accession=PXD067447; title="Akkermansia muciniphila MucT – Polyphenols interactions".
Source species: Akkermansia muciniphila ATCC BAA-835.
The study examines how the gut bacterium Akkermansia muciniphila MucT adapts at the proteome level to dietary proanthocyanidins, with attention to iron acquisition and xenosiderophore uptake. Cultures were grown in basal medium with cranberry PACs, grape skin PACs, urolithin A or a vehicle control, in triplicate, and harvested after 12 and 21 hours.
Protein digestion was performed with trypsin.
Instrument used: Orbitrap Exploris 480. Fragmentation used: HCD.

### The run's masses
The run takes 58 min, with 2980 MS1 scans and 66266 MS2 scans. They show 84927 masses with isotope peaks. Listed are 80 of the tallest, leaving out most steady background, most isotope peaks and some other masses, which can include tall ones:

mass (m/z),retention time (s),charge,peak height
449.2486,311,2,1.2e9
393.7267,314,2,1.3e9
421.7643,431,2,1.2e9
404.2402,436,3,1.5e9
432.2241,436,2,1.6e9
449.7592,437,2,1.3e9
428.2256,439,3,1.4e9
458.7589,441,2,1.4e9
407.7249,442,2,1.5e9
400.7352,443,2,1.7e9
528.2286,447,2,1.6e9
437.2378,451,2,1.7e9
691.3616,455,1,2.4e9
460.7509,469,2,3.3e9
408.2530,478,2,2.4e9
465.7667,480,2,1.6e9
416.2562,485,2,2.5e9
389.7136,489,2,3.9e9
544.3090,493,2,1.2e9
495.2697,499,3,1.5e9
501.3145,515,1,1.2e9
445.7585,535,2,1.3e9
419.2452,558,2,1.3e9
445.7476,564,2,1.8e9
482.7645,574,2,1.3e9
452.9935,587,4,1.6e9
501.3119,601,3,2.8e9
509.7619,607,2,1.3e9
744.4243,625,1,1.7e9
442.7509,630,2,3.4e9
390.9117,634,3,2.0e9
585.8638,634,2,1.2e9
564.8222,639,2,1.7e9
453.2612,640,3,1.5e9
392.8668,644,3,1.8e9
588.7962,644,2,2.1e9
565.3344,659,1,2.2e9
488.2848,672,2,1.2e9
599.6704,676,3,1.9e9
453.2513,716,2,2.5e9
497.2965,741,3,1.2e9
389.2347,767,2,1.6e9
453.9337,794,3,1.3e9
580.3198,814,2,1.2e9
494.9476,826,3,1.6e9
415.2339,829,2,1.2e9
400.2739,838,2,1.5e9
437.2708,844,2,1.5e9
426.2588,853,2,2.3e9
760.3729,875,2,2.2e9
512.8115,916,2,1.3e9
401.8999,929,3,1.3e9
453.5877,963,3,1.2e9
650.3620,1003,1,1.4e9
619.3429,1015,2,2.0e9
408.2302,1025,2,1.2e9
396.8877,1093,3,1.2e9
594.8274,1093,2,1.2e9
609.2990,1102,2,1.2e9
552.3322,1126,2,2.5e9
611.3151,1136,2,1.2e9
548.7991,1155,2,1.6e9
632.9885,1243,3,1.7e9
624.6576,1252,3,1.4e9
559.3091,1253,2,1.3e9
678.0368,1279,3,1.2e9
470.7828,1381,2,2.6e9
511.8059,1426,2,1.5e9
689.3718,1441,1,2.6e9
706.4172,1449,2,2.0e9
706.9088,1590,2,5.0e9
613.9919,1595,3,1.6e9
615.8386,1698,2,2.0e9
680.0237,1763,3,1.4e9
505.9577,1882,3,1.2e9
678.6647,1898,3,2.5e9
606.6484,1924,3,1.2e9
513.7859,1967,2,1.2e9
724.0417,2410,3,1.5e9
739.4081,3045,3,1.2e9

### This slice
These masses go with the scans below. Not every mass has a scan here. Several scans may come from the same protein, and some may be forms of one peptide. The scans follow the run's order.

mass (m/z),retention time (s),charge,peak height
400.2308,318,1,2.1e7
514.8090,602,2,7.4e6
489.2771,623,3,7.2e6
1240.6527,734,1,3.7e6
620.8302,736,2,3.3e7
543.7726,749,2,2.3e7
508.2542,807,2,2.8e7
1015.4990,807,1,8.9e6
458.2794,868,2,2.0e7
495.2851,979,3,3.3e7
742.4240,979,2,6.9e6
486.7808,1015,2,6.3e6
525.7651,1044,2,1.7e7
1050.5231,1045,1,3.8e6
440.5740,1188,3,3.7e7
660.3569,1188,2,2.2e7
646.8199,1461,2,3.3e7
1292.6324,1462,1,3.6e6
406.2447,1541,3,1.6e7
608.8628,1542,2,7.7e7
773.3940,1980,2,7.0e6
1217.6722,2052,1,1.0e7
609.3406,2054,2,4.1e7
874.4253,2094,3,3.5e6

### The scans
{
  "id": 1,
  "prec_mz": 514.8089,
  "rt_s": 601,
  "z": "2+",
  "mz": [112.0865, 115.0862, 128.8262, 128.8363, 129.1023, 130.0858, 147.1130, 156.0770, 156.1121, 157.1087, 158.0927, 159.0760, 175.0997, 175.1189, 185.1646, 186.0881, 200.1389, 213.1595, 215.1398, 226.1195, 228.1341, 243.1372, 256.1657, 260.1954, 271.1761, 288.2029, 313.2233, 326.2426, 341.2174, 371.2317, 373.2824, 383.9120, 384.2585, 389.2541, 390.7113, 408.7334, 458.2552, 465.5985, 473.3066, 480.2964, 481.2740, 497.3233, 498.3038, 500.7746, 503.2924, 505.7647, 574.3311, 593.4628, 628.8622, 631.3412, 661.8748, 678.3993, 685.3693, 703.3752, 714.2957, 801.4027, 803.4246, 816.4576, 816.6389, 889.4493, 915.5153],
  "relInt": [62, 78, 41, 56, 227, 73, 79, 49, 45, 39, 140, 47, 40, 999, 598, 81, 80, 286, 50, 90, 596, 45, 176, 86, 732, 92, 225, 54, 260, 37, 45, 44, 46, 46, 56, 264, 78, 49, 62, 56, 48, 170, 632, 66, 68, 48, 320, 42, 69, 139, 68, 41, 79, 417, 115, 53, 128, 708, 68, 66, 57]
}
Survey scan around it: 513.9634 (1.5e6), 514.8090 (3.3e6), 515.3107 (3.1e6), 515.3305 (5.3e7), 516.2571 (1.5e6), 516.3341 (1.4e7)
First choice: LVIEANKGGK (confidence 99%)
From: PDZ domain-containing protein (Amuc_2107, B2UPN8)
Annotation: y1-H2O 129.1023 | y1-NH3 130.0858 | y1 147.1130 | a2 185.1646 | b2 213.1595 | b3 326.2426 | y4 389.2541 | y8 2+ 408.7334 | y5 503.2924 | y6 574.3311 | y7-H2O 685.3693 | y7 703.3752 | y8 816.4576 | y9 915.5153

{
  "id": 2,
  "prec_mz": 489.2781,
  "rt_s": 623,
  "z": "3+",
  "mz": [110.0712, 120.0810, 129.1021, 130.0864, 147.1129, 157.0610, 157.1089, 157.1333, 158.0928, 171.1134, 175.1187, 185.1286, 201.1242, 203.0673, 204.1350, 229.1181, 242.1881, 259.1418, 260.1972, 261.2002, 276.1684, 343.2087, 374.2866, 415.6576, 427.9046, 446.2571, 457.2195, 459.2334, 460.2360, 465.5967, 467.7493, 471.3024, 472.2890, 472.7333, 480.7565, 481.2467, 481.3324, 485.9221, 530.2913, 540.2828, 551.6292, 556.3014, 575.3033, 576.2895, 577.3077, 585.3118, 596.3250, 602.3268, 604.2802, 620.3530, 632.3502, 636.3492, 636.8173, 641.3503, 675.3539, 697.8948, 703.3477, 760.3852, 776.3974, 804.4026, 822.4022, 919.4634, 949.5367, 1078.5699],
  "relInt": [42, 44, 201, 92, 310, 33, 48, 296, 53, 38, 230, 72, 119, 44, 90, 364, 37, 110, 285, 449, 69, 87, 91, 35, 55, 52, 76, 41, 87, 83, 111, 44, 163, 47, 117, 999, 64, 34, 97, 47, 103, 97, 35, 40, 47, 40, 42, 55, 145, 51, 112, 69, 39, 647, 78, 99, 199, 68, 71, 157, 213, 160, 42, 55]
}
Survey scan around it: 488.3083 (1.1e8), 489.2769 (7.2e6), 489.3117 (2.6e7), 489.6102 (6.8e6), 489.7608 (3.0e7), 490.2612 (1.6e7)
First choice: ALGLHRDKELEGK (confidence 99%)
From: PDZ domain-containing protein (Amuc_2107, B2UPN8)
Annotation: imm. H 110.0712 | y1-H2O 129.1021 | y1-NH3 130.0864 | y1 147.1129 | a2 157.1333 | b2 185.1286 | y2 204.1350 | y11 3+ 427.9046 | y4 446.2571 | y12 3+ 465.5967 | y9 2+ 556.3014 | y5 575.3033 | y11-H2O 2+ 632.3502 | y11 2+ 641.3503 | y12 2+ 697.8948

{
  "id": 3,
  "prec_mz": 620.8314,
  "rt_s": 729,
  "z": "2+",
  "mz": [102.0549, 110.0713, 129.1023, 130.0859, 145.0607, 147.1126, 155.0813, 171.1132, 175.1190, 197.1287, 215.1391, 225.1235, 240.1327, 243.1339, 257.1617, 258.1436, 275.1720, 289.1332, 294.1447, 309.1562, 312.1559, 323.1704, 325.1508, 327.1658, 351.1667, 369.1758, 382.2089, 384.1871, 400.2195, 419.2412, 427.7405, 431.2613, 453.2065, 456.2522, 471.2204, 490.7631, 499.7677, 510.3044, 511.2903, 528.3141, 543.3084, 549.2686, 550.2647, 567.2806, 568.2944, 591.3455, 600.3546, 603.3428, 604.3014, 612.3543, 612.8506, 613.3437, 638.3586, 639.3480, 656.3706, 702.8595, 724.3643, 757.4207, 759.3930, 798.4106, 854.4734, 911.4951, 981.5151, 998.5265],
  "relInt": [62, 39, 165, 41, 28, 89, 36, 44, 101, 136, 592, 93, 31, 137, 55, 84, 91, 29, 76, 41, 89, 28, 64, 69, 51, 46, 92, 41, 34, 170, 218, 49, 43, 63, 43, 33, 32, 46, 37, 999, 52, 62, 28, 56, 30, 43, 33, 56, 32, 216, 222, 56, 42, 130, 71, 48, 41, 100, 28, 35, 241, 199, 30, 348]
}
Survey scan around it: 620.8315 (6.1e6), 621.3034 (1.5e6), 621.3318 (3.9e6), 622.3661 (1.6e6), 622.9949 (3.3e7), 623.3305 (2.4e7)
First choice: ELSGPTQPGVQK (confidence 99%)
From: PDZ domain-containing protein (Amuc_2107, B2UPN8)
Annotation: a1 102.0549 | y1-H2O 129.1023 | y1-NH3 130.0859 | internal SG 145.0607 | y1 147.1126 | internal GP 155.0813 | a2 215.1391 | b2-H2O 225.1235 | b2 243.1339 | y2-H2O 257.1617 | y2-NH3 258.1436 | y2 275.1720 | internal PTQ-H2O 309.1562 | b3-H2O 312.1559 | internal PTQ 327.1658 | b4-H2O 369.1758 | internal QPGV 382.2089 | internal GPTQ 384.1871 | y8 2+ 427.7405 | y4 431.2613 | y9 2+ 456.2522 | y10-H2O 2+ 490.7631 | y10 2+ 499.7677 | y5-NH3 511.2903 | y5 528.3141 | b6-H2O 567.2806 | y6-NH3 639.3480 | y6 656.3706 | y7 757.4207 | y8 854.4734 | y9 911.4951 | y10 998.5265

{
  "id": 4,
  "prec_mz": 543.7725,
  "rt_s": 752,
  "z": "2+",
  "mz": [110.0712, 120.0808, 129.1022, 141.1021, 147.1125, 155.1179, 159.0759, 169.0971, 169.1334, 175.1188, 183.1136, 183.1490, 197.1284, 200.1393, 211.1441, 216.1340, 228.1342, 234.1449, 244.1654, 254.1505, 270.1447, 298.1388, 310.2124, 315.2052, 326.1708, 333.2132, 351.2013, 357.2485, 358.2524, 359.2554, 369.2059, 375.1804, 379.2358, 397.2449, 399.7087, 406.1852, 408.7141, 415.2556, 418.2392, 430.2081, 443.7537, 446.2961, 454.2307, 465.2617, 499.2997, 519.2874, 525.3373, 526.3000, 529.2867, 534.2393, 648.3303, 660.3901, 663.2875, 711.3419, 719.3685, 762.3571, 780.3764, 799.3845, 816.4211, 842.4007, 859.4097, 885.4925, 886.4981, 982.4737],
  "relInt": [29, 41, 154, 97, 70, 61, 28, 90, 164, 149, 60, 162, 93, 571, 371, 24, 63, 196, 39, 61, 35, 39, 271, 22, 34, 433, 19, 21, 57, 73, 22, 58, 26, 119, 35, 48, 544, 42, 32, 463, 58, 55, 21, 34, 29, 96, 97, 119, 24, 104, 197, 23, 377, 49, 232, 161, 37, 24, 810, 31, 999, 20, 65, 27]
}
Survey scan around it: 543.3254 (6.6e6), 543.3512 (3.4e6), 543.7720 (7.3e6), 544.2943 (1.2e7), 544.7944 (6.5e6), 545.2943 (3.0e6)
First choice: NIPVEQGC(pam)R (confidence 75%)
From: PDZ domain-containing protein (Amuc_2107, B2UPN8), if the peptide is right
Annotation: y1 175.1188 | a2 200.1393 | b2 228.1342 | internal IPV 310.2124 | internal PVE 326.1708 | y3 406.1852 | y7 2+ 430.2081 | internal PVEQ 454.2307 | y5 663.2875 | y6 762.3571 | y7 859.4097

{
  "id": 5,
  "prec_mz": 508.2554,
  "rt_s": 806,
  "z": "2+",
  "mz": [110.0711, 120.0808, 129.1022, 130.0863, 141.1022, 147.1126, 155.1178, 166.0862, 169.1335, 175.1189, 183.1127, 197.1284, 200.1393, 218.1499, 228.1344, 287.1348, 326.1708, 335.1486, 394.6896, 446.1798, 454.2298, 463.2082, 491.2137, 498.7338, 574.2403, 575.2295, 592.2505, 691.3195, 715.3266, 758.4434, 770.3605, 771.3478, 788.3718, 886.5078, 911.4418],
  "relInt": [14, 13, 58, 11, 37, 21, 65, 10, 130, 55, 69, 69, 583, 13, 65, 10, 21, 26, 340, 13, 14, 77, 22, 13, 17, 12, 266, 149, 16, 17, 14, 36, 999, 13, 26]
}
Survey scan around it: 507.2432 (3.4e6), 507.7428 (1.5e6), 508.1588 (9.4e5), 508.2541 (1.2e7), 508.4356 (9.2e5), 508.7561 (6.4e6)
First choice: NIPVEQGCR (confidence 99%)
From: PDZ domain-containing protein (Amuc_2107, B2UPN8)
Annotation: internal PV-CO 169.1335 | y1 175.1189 | internal PV 197.1284 | a2 200.1393 | b2 228.1344 | internal PVE 326.1708 | y3 335.1486 | y7 2+ 394.6896 | y4-NH3 446.1798 | internal PVEQ 454.2298 | y4 463.2082 | y5-H2O 574.2403 | y5-NH3 575.2295 | y5 592.2505 | y6 691.3195 | y7-H2O 770.3605 | y7-NH3 771.3478 | y7 788.3718

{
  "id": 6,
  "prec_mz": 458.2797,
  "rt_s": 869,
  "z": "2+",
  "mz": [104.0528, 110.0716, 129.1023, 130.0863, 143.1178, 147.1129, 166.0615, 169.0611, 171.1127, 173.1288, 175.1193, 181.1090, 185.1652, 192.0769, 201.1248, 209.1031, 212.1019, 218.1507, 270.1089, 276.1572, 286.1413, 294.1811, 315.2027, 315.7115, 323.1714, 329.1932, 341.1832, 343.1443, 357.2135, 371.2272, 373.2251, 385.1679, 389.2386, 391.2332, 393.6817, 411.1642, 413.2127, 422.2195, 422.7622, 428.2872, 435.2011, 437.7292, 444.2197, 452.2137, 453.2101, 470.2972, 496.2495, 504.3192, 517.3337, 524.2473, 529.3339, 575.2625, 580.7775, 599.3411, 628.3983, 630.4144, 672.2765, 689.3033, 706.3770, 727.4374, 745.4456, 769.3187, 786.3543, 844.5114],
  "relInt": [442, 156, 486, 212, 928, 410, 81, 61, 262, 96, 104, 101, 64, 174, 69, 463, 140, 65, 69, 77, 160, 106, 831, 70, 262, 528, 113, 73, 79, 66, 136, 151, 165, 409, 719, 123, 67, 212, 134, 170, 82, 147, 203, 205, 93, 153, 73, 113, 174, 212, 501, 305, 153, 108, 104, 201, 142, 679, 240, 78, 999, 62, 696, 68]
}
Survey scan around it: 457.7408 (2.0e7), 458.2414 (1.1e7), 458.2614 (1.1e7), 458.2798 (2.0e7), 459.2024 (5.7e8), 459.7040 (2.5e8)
First choice: AVDIKIEK (confidence 99%)
From: PDZ domain-containing protein (Amuc_2107, B2UPN8)
Annotation: y1-H2O 129.1023 | y1-NH3 130.0863 | a2 143.1178 | y1 147.1129 | b2 171.1127 | y2 276.1572 | b3 286.1413 | y5 2+ 315.7115 | internal DIK 357.2135 | y3-H2O 371.2272 | y6 2+ 373.2251 | y3 389.2386 | y7 2+ 422.7622 | internal DIKI 470.2972 | y4 517.3337 | y5 630.4144 | y6-H2O 727.4374 | y6 745.4456 | y7 844.5114
Probable co-eluting peptide: MPNMDGPR, 2+, precursor 459.20. Ions: y1 175.1193 | y3 329.1932 | b3 343.1443 | y4 444.2197 | y5 575.2625 | y6 689.3033 | y7 786.3543

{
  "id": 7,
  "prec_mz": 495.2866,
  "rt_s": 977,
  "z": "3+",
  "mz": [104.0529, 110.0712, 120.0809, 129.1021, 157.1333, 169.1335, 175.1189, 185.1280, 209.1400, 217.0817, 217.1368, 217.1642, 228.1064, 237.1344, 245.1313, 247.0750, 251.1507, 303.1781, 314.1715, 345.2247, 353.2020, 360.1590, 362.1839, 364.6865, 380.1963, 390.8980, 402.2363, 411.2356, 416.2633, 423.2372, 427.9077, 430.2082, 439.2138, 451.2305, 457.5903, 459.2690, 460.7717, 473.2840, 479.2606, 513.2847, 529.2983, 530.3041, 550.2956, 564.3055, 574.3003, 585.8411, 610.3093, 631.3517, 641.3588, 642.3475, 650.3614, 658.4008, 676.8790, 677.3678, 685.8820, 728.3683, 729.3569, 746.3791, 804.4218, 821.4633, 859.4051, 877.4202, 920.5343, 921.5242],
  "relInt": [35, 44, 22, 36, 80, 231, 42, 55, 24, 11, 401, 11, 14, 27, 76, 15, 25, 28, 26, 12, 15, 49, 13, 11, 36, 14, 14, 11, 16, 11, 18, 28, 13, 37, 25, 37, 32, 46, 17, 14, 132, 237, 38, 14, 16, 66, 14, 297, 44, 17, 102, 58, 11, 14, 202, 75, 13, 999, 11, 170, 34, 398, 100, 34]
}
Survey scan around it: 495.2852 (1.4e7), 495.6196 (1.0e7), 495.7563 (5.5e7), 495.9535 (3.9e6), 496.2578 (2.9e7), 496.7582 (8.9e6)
First choice: LAELHVYKANAVR (confidence 99%)
From: PDZ domain-containing protein (Amuc_2107, B2UPN8)
Annotation: imm. H 110.0712 | a2 157.1333 | y1 175.1189 | b2 185.1280 | b3 314.1715 | y3 345.2247 | internal ELH-H2O 362.1839 | internal ELH 380.1963 | y10 3+ 390.8980 | y7 2+ 411.2356 | internal AELH 451.2305 | y12 3+ 457.5903 | y4 459.2690 | y8 2+ 460.7717 | internal ELHV 479.2606 | internal LHVY 513.2847 | y9 2+ 529.2983 | y5 530.3041 | y10 2+ 585.8411 | y11-H2O 2+ 641.3588 | y11 2+ 650.3614 | y6 658.4008 | y12-H2O 2+ 676.8790 | y12-NH3 2+ 677.3678 | y12 2+ 685.8820 | y7 821.4633 | y8 920.5343
Probable co-eluting peptide: IMDTGGIGAR, 2+, precursor 495.76. Ions: b2 245.1313 | y3 303.1781 | b3 360.1590 | y4 416.2633 | y5 473.2840 | y7 631.3517 | y8 746.3791 | y9 877.4202

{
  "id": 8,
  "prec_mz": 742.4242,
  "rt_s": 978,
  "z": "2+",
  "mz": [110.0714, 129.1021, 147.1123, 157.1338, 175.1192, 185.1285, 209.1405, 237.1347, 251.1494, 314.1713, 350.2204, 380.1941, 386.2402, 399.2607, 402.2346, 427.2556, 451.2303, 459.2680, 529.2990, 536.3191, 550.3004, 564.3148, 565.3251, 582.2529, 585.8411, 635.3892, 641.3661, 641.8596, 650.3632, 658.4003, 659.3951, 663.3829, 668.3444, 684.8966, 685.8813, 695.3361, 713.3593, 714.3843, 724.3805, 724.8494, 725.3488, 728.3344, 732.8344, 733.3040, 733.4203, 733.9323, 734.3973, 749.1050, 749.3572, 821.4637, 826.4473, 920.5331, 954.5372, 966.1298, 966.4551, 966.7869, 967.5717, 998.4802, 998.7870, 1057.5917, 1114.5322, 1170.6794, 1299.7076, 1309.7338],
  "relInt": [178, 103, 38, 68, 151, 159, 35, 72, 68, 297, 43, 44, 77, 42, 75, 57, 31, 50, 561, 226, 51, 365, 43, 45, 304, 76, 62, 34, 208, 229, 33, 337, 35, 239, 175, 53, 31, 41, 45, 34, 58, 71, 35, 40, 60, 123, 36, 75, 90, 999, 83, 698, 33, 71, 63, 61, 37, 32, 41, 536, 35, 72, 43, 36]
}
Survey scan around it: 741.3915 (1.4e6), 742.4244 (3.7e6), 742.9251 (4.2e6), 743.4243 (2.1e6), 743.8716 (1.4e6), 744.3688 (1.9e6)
Same neutral mass as scan 7, at another charge and at about the same time. The peaks in common include that scan's y4, y6, y7, y8, y9 2+, y10 2+, y11 2+ and y12 2+.
First choice: LAELHVYKANAVR (confidence 99%)
From: PDZ domain-containing protein (Amuc_2107, B2UPN8)
Annotation: imm. H 110.0714 | a2 157.1338 | y1 175.1192 | b2 185.1285 | internal HV-CO 209.1405 | internal HV 237.1347 | internal LH 251.1494 | b3 314.1713 | internal LHV 350.2204 | internal ELH 380.1941 | a4 399.2607 | b4 427.2556 | internal AELH 451.2303 | y4 459.2680 | y9 2+ 529.2990 | a5 536.3191 | b5 564.3148 | y10 2+ 585.8411 | a6 635.3892 | y11 2+ 650.3632 | y6 658.4003 | b6 663.3829 | y12 2+ 685.8813 | precursor-H2O 2+ 733.4203 | y7 821.4637 | b7 826.4473 | y8 920.5331 | b8 954.5372 | y9 1057.5917 | y10 1170.6794 | y11 1299.7076 | b12 1309.7338

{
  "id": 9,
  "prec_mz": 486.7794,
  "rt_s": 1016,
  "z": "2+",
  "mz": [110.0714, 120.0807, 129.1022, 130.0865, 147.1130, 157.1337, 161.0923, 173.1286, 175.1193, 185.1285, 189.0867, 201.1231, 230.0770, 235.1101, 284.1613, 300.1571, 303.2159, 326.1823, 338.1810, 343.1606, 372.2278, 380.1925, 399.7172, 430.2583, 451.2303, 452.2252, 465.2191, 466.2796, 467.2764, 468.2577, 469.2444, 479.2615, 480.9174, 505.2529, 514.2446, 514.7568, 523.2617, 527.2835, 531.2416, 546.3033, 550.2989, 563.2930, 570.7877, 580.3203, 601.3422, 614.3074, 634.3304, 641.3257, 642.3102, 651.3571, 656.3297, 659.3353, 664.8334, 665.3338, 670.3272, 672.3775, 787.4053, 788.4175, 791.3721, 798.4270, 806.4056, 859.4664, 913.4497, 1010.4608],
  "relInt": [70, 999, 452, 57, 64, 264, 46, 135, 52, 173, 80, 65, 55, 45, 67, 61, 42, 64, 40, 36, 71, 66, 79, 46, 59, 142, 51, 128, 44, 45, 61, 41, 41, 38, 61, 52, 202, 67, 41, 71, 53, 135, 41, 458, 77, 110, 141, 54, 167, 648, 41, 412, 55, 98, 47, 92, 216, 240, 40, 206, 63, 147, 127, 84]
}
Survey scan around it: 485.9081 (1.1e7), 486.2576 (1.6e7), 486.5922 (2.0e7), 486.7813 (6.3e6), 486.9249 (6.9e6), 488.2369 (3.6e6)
Relative to scan 8, this peptide measures about 511.29 Da lighter. Shared peaks include that scan's b2. Shifted by that mass: scan 8's y6 to 147.1130 (y1 here), y9 to 546.3033 (y4 here).
First choice: LAELHVYK (confidence 90%)
From: PDZ domain-containing protein (Amuc_2107, B2UPN8)
Annotation: imm. H 110.0714 | y1-H2O 129.1022 | y1-NH3 130.0865 | y1 147.1130 | a2 157.1337 | b2 185.1285 | y4 546.3033 | y7 859.4664
Probable co-eluting peptide: KTSLNDFANYRK, 3+, precursor 486.26. Ions: y2 303.2159 | y3 466.2796 | y4 580.3203 | y5 651.3571 | b6 659.3353 | y6 798.4270 | b7 806.4056 | y7 913.4497

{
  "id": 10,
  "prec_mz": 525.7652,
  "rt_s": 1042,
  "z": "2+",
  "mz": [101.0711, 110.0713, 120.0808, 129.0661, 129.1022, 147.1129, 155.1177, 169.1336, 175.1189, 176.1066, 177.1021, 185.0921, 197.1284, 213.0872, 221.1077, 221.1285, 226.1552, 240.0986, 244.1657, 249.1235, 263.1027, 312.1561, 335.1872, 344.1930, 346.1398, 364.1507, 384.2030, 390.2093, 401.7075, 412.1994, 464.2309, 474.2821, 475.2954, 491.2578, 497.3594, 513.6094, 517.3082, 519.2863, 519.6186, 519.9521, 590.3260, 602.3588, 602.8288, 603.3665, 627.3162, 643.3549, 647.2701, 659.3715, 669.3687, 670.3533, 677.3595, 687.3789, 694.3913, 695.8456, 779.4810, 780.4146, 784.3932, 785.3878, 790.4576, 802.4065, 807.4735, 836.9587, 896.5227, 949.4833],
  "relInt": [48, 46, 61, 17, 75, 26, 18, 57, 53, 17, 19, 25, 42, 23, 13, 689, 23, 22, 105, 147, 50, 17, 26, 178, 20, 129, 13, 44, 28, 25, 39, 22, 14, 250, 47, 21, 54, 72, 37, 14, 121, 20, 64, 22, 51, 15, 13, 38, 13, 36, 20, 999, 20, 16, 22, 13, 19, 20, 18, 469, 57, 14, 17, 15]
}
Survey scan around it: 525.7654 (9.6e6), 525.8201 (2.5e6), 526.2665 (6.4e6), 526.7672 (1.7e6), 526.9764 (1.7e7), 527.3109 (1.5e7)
First choice: TFDPVTTNR (confidence 99%)
From: PDZ domain-containing protein (Amuc_2107, B2UPN8)
Annotation: imm. F 120.0808 | internal PV-CO 169.1336 | y1 175.1189 | internal DP-CO 185.0921 | internal PV 197.1284 | internal DP 213.0872 | a2 221.1285 | b2 249.1235 | internal FD 263.1027 | internal DPV 312.1561 | y6-H2O 2+ 335.1872 | y6 2+ 344.1930 | b3-H2O 346.1398 | b3 364.1507 | y3 390.2093 | y7 2+ 401.7075 | y4 491.2578 | y5 590.3260 | y6-H2O 669.3687 | y6-NH3 670.3533 | y6 687.3789 | y7-H2O 784.3932 | y7 802.4065 | y8 949.4833

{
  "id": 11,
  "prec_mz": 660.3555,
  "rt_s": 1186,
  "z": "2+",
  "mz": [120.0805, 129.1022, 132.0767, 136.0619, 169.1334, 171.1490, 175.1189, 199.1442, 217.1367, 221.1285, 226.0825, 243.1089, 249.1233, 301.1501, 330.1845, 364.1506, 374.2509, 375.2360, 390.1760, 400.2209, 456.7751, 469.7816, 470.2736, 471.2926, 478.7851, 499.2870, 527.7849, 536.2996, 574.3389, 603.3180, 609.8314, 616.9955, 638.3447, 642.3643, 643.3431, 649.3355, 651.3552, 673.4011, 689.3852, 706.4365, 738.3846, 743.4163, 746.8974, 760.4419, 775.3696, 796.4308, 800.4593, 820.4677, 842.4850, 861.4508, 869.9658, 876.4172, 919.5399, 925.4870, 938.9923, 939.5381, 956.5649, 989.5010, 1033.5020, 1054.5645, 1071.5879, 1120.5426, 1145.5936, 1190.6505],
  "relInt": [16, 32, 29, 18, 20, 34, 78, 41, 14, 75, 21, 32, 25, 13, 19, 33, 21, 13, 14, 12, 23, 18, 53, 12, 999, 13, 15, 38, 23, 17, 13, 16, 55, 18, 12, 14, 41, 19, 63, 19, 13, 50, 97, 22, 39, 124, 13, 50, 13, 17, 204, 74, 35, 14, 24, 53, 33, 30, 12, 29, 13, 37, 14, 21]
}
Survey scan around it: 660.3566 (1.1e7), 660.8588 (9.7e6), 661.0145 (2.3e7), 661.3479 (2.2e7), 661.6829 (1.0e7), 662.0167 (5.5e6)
Compared with scan 10, this peptide measures about 269.18 Da heavier. The peaks in common include scan 10's b2, b3 and y1. Moved by the same mass, divided by the ion's charge: scan 10's y4 to 760.4419 (y6 here), y6 to 956.5649 (y8 here), y6 2+ to 478.7851 (y8 2+ here), y7 to 1071.5879 (y9 here), y7 2+ to 536.2996 (y9 2+ here).
First choice: TFDPVTTNRLR (confidence 99%)
From: PDZ domain-containing protein (Amuc_2107, B2UPN8)
Annotation: imm. F 120.0805 | y1 175.1189 | a2 221.1285 | b2 249.1233 | b3 364.1506 | y8-H2O 2+ 469.7816 | y8-NH3 2+ 470.2736 | y8 2+ 478.7851 | y9-NH3 2+ 527.7849 | y9 2+ 536.2996 | y10 2+ 609.8314 | y5-NH3 642.3643 | precursor-H2O 2+ 651.3552 | y6-NH3 743.4163 | y6 760.4419 | y7-NH3 842.4850 | b8 876.4172 | y8-NH3 939.5381 | y8 956.5649 | y9-NH3 1054.5645 | y9 1071.5879 | b10 1145.5936

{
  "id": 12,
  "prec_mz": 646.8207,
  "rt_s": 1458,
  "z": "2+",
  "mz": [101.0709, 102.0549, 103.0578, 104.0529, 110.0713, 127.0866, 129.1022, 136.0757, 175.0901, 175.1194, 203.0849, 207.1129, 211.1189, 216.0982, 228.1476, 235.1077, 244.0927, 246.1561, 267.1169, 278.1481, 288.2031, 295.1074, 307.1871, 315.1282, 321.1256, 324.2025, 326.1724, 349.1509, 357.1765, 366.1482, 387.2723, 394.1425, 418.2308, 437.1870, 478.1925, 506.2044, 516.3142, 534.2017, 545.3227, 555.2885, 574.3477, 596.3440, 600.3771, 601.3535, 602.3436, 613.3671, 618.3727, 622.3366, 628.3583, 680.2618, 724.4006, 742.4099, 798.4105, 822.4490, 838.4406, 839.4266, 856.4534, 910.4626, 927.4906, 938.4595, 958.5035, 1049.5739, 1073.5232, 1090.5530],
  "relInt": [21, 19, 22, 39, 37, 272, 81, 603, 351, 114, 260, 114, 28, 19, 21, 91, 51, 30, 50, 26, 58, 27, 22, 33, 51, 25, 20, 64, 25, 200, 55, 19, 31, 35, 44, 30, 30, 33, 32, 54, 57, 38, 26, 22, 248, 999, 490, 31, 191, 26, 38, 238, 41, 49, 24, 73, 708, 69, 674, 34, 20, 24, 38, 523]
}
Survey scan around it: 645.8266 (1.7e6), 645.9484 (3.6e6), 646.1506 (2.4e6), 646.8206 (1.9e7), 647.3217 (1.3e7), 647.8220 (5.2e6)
First choice: AMYANEPEVLR (confidence 99%)
From: PDZ domain-containing protein (Amuc_2107, B2UPN8)
Annotation: imm. E 102.0549 | imm. M 104.0529 | imm. Y 136.0757 | a2 175.0901 | y1 175.1194 | b2 203.0849 | internal YA-CO 207.1129 | internal NE-CO 216.0982 | internal YA 235.1077 | internal NE 244.0927 | y2 288.2031 | y5 2+ 307.1871 | internal ANE 315.1282 | internal PEV 326.1724 | internal YAN 349.1509 | b3 366.1482 | y3 387.2723 | b4 437.1870 | internal YANE 478.1925 | y4 516.3142 | b5-NH3 534.2017 | y5-NH3 596.3440 | y5 613.3671 | y6-H2O 724.4006 | y6 742.4099 | y7-H2O 838.4406 | y7-NH3 839.4266 | y7 856.4534 | y8-NH3 910.4626 | y8 927.4906 | y9-NH3 1073.5232 | y9 1090.5530

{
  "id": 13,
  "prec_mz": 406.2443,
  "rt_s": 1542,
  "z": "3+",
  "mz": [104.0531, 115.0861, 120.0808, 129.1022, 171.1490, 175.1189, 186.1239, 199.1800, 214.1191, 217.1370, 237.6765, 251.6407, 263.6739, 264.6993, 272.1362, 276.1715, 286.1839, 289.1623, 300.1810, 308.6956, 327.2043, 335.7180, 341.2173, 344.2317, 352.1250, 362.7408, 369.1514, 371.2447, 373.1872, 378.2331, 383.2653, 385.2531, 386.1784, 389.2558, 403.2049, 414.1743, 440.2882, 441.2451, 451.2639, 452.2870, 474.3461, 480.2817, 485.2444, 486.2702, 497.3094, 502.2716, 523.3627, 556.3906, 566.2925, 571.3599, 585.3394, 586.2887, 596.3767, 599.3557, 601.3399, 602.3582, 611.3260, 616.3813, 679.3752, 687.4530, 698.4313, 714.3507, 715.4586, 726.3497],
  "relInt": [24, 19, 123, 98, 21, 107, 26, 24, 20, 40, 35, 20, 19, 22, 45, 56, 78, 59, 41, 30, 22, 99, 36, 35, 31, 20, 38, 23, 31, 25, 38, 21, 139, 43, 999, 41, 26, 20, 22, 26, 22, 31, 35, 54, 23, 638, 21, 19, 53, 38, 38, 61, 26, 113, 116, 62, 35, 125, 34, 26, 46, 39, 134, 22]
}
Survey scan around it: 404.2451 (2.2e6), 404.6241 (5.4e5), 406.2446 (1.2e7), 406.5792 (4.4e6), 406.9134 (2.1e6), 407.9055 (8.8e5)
First choice: FKLINVVNNR (confidence 99%)
From: PDZ domain-containing protein (Amuc_2107, B2UPN8)
Annotation: imm. F 120.0808 | y1 175.1189 | b3-H2O 2+ 186.1239 | internal NV 214.1191 | y4 2+ 251.6407 | y2-NH3 272.1362 | b2 276.1715 | y2 289.1623 | b5-NH3 2+ 300.1810 | b5 2+ 308.6956 | internal INV 327.2043 | internal LIN 341.2173 | b3-H2O 371.2447 | y3-NH3 386.1784 | b3 389.2558 | y3 403.2049 | internal LINV 440.2882 | y4-NH3 485.2444 | y4 502.2716 | b5-NH3 599.3557 | y5 601.3399 | b5 616.3813 | a6 687.4530 | b6-NH3 698.4313 | b6 715.4586

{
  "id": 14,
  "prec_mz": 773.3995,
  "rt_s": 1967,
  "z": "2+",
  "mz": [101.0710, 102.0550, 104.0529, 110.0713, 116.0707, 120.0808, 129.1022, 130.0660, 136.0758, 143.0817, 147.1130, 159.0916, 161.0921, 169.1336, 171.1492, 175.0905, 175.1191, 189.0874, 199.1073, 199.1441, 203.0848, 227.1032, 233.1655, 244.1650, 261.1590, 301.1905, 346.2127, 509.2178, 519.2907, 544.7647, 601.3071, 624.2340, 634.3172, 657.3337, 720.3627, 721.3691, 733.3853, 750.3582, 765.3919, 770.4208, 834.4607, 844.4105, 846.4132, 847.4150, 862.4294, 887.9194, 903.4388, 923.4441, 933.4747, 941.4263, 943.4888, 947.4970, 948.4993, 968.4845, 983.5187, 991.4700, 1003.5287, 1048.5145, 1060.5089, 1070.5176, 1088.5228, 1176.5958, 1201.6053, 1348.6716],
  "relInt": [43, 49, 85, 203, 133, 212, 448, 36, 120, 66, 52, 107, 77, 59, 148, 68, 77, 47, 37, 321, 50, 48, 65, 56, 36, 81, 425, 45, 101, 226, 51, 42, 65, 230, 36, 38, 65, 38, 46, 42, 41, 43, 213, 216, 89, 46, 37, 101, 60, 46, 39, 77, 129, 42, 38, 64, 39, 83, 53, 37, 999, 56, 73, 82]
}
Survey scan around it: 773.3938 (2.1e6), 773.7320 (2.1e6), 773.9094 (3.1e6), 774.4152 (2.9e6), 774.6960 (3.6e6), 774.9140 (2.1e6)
First choice: KGEPGKSEEEKTAR (confidence 60%)
From: TonB family protein (Amuc_1864, B2UN67), if the peptide is right
Annotation: imm. E 102.0550 | y1 175.1191 | y6 733.3853 | y7-H2O 844.4105 | y7 862.4294 | y9-NH3 1060.5089

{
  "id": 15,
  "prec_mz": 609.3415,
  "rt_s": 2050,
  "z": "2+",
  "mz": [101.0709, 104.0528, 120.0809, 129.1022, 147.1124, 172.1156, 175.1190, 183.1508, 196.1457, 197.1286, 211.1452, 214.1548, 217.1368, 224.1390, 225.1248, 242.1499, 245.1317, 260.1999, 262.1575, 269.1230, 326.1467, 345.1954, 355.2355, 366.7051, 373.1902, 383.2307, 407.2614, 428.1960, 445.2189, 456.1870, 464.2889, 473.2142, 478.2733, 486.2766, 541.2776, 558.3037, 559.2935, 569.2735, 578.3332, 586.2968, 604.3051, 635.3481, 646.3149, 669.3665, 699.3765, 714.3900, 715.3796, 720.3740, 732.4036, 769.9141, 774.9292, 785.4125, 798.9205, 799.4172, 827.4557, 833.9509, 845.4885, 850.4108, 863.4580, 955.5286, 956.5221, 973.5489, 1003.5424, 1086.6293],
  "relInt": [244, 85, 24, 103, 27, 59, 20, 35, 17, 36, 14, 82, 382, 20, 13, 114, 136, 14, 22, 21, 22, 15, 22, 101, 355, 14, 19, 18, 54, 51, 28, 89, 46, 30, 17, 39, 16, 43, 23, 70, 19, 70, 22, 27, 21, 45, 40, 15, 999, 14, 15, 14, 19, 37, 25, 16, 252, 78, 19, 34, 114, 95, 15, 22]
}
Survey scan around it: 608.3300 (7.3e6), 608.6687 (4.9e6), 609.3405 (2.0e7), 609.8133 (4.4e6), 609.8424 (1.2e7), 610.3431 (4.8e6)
First choice: MLQLPGNGFIK (confidence 99%)
From: PDZ domain-containing protein (Amuc_2107, B2UPN8)
Annotation: imm. Q 101.0709 | imm. M 104.0528 | imm. F 120.0809 | y1-H2O 129.1022 | y1 147.1124 | internal LP-CO 183.1508 | internal LP 211.1452 | internal LQ-CO 214.1548 | a2 217.1368 | internal LQ 242.1499 | b2 245.1317 | y2 260.1999 | internal PGN 269.1230 | internal PGNG 326.1467 | a3 345.1954 | internal LQL 355.2355 | y7 2+ 366.7051 | b3 373.1902 | y3 407.2614 | y4 464.2889 | internal PGNGF 473.2142 | b4 486.2766 | y5 578.3332 | internal PGNGFI 586.2968 | y6 635.3481 | y7-NH3 715.3796 | y7 732.4036 | y8 845.4885 | y9-NH3 956.5221 | y9 973.5489 | y10 1086.6293

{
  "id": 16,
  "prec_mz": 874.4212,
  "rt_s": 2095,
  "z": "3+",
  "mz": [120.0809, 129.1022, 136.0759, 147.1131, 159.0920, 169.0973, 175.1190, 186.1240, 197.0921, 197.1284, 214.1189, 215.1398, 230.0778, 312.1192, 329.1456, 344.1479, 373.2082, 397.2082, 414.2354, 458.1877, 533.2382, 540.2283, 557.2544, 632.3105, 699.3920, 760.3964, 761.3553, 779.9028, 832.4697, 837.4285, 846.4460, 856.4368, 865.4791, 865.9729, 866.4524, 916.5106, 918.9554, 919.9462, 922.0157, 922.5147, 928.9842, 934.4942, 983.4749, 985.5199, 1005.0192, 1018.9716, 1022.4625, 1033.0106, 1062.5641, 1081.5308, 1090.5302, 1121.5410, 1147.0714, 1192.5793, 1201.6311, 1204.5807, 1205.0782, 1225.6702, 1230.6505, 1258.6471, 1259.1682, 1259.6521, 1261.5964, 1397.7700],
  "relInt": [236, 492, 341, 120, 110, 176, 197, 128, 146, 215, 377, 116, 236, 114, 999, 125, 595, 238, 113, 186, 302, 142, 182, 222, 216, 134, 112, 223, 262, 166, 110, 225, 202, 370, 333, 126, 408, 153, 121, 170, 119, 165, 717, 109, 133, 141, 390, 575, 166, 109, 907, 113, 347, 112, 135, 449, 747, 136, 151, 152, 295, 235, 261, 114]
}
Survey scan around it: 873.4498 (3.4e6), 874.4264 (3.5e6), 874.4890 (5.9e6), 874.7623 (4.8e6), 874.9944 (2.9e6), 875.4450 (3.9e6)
First choice: VNDLDVEYDRPIAVGGFEVGCPEK (confidence 99%)
From: PDZ domain-containing protein (Amuc_2107, B2UPN8)
Annotation: imm. F 120.0809 | y1-H2O 129.1022 | imm. Y 136.0759 | y1 147.1131 | a2 186.1240 | b2-NH3 197.0921 | b2 214.1189 | internal ND 230.0778 | b3-NH3 312.1192 | b3 329.1456 | internal DLD 344.1479 | y3 373.2082 | internal NDLD 458.1877 | y5 533.2382 | b5-NH3 540.2283 | b5 557.2544 | y6 632.3105 | y7 761.3553 | y15 2+ 779.9028 | y16 2+ 837.4285 | y17 2+ 918.9554 | y18 2+ 983.4749 | y10 1022.4625 | y19 2+ 1033.0106 | y20-H2O 2+ 1081.5308 | y20 2+ 1090.5302 | y11 1121.5410 | y21 2+ 1147.0714 | y12 1192.5793 | y22 2+ 1204.5807 | y22 2+ isotope 1205.0782 | y23 2+ 1261.5964

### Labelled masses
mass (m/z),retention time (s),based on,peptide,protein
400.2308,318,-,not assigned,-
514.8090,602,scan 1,LVIEANKGGK,PDZ domain-containing protein (B2UPN8)
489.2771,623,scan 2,ALGLHRDKELEGK,PDZ domain-containing protein (B2UPN8)
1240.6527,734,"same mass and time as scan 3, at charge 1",ELSGPTQPGVQK,PDZ domain-containing protein (B2UPN8)
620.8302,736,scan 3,ELSGPTQPGVQK,PDZ domain-containing protein (B2UPN8)
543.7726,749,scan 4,NIPVEQGC(pam)R (uncertain),"PDZ domain-containing protein (B2UPN8), if the peptide is right"
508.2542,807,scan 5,NIPVEQGCR,PDZ domain-containing protein (B2UPN8)
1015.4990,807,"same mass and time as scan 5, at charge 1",NIPVEQGCR,PDZ domain-containing protein (B2UPN8)
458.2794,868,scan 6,AVDIKIEK,PDZ domain-containing protein (B2UPN8)
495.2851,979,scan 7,LAELHVYKANAVR,PDZ domain-containing protein (B2UPN8)
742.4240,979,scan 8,LAELHVYKANAVR,PDZ domain-containing protein (B2UPN8)
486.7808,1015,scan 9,LAELHVYK,PDZ domain-containing protein (B2UPN8)
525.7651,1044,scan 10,TFDPVTTNR,PDZ domain-containing protein (B2UPN8)
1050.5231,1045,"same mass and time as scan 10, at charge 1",TFDPVTTNR,PDZ domain-containing protein (B2UPN8)
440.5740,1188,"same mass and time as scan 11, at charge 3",TFDPVTTNRLR,PDZ domain-containing protein (B2UPN8)
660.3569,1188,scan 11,TFDPVTTNRLR,PDZ domain-containing protein (B2UPN8)
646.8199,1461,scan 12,AMYANEPEVLR,PDZ domain-containing protein (B2UPN8)
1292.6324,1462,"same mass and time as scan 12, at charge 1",AMYANEPEVLR,PDZ domain-containing protein (B2UPN8)
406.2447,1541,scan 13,FKLINVVNNR,PDZ domain-containing protein (B2UPN8)
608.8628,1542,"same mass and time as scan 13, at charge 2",FKLINVVNNR,PDZ domain-containing protein (B2UPN8)
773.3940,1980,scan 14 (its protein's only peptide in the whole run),KGEPGKSEEEKTAR (uncertain),"TonB family protein (B2UN67), if the peptide is right (rests on one peptide)"
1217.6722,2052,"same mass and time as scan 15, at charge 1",MLQLPGNGFIK,PDZ domain-containing protein (B2UPN8)
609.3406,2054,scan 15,MLQLPGNGFIK,PDZ domain-containing protein (B2UPN8)
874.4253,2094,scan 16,VNDLDVEYDRPIAVGGFEVGCPEK,PDZ domain-containing protein (B2UPN8)

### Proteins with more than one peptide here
- Scans 1, 2, 3, 5, 6, 7, 8, 9, 10, 11, 12, 13, 15 and 16: 13 peptides of PDZ domain-containing protein (Amuc_2107, B2UPN8). These scans cover residues 1014-1032, 1095-1107, 1154-1165, 1174-1197, 1350-1357, 1362-1371, 1393-1414, 1418-1428 and 1440-1452 of its 1458 residues. Scan 4 may belong here too.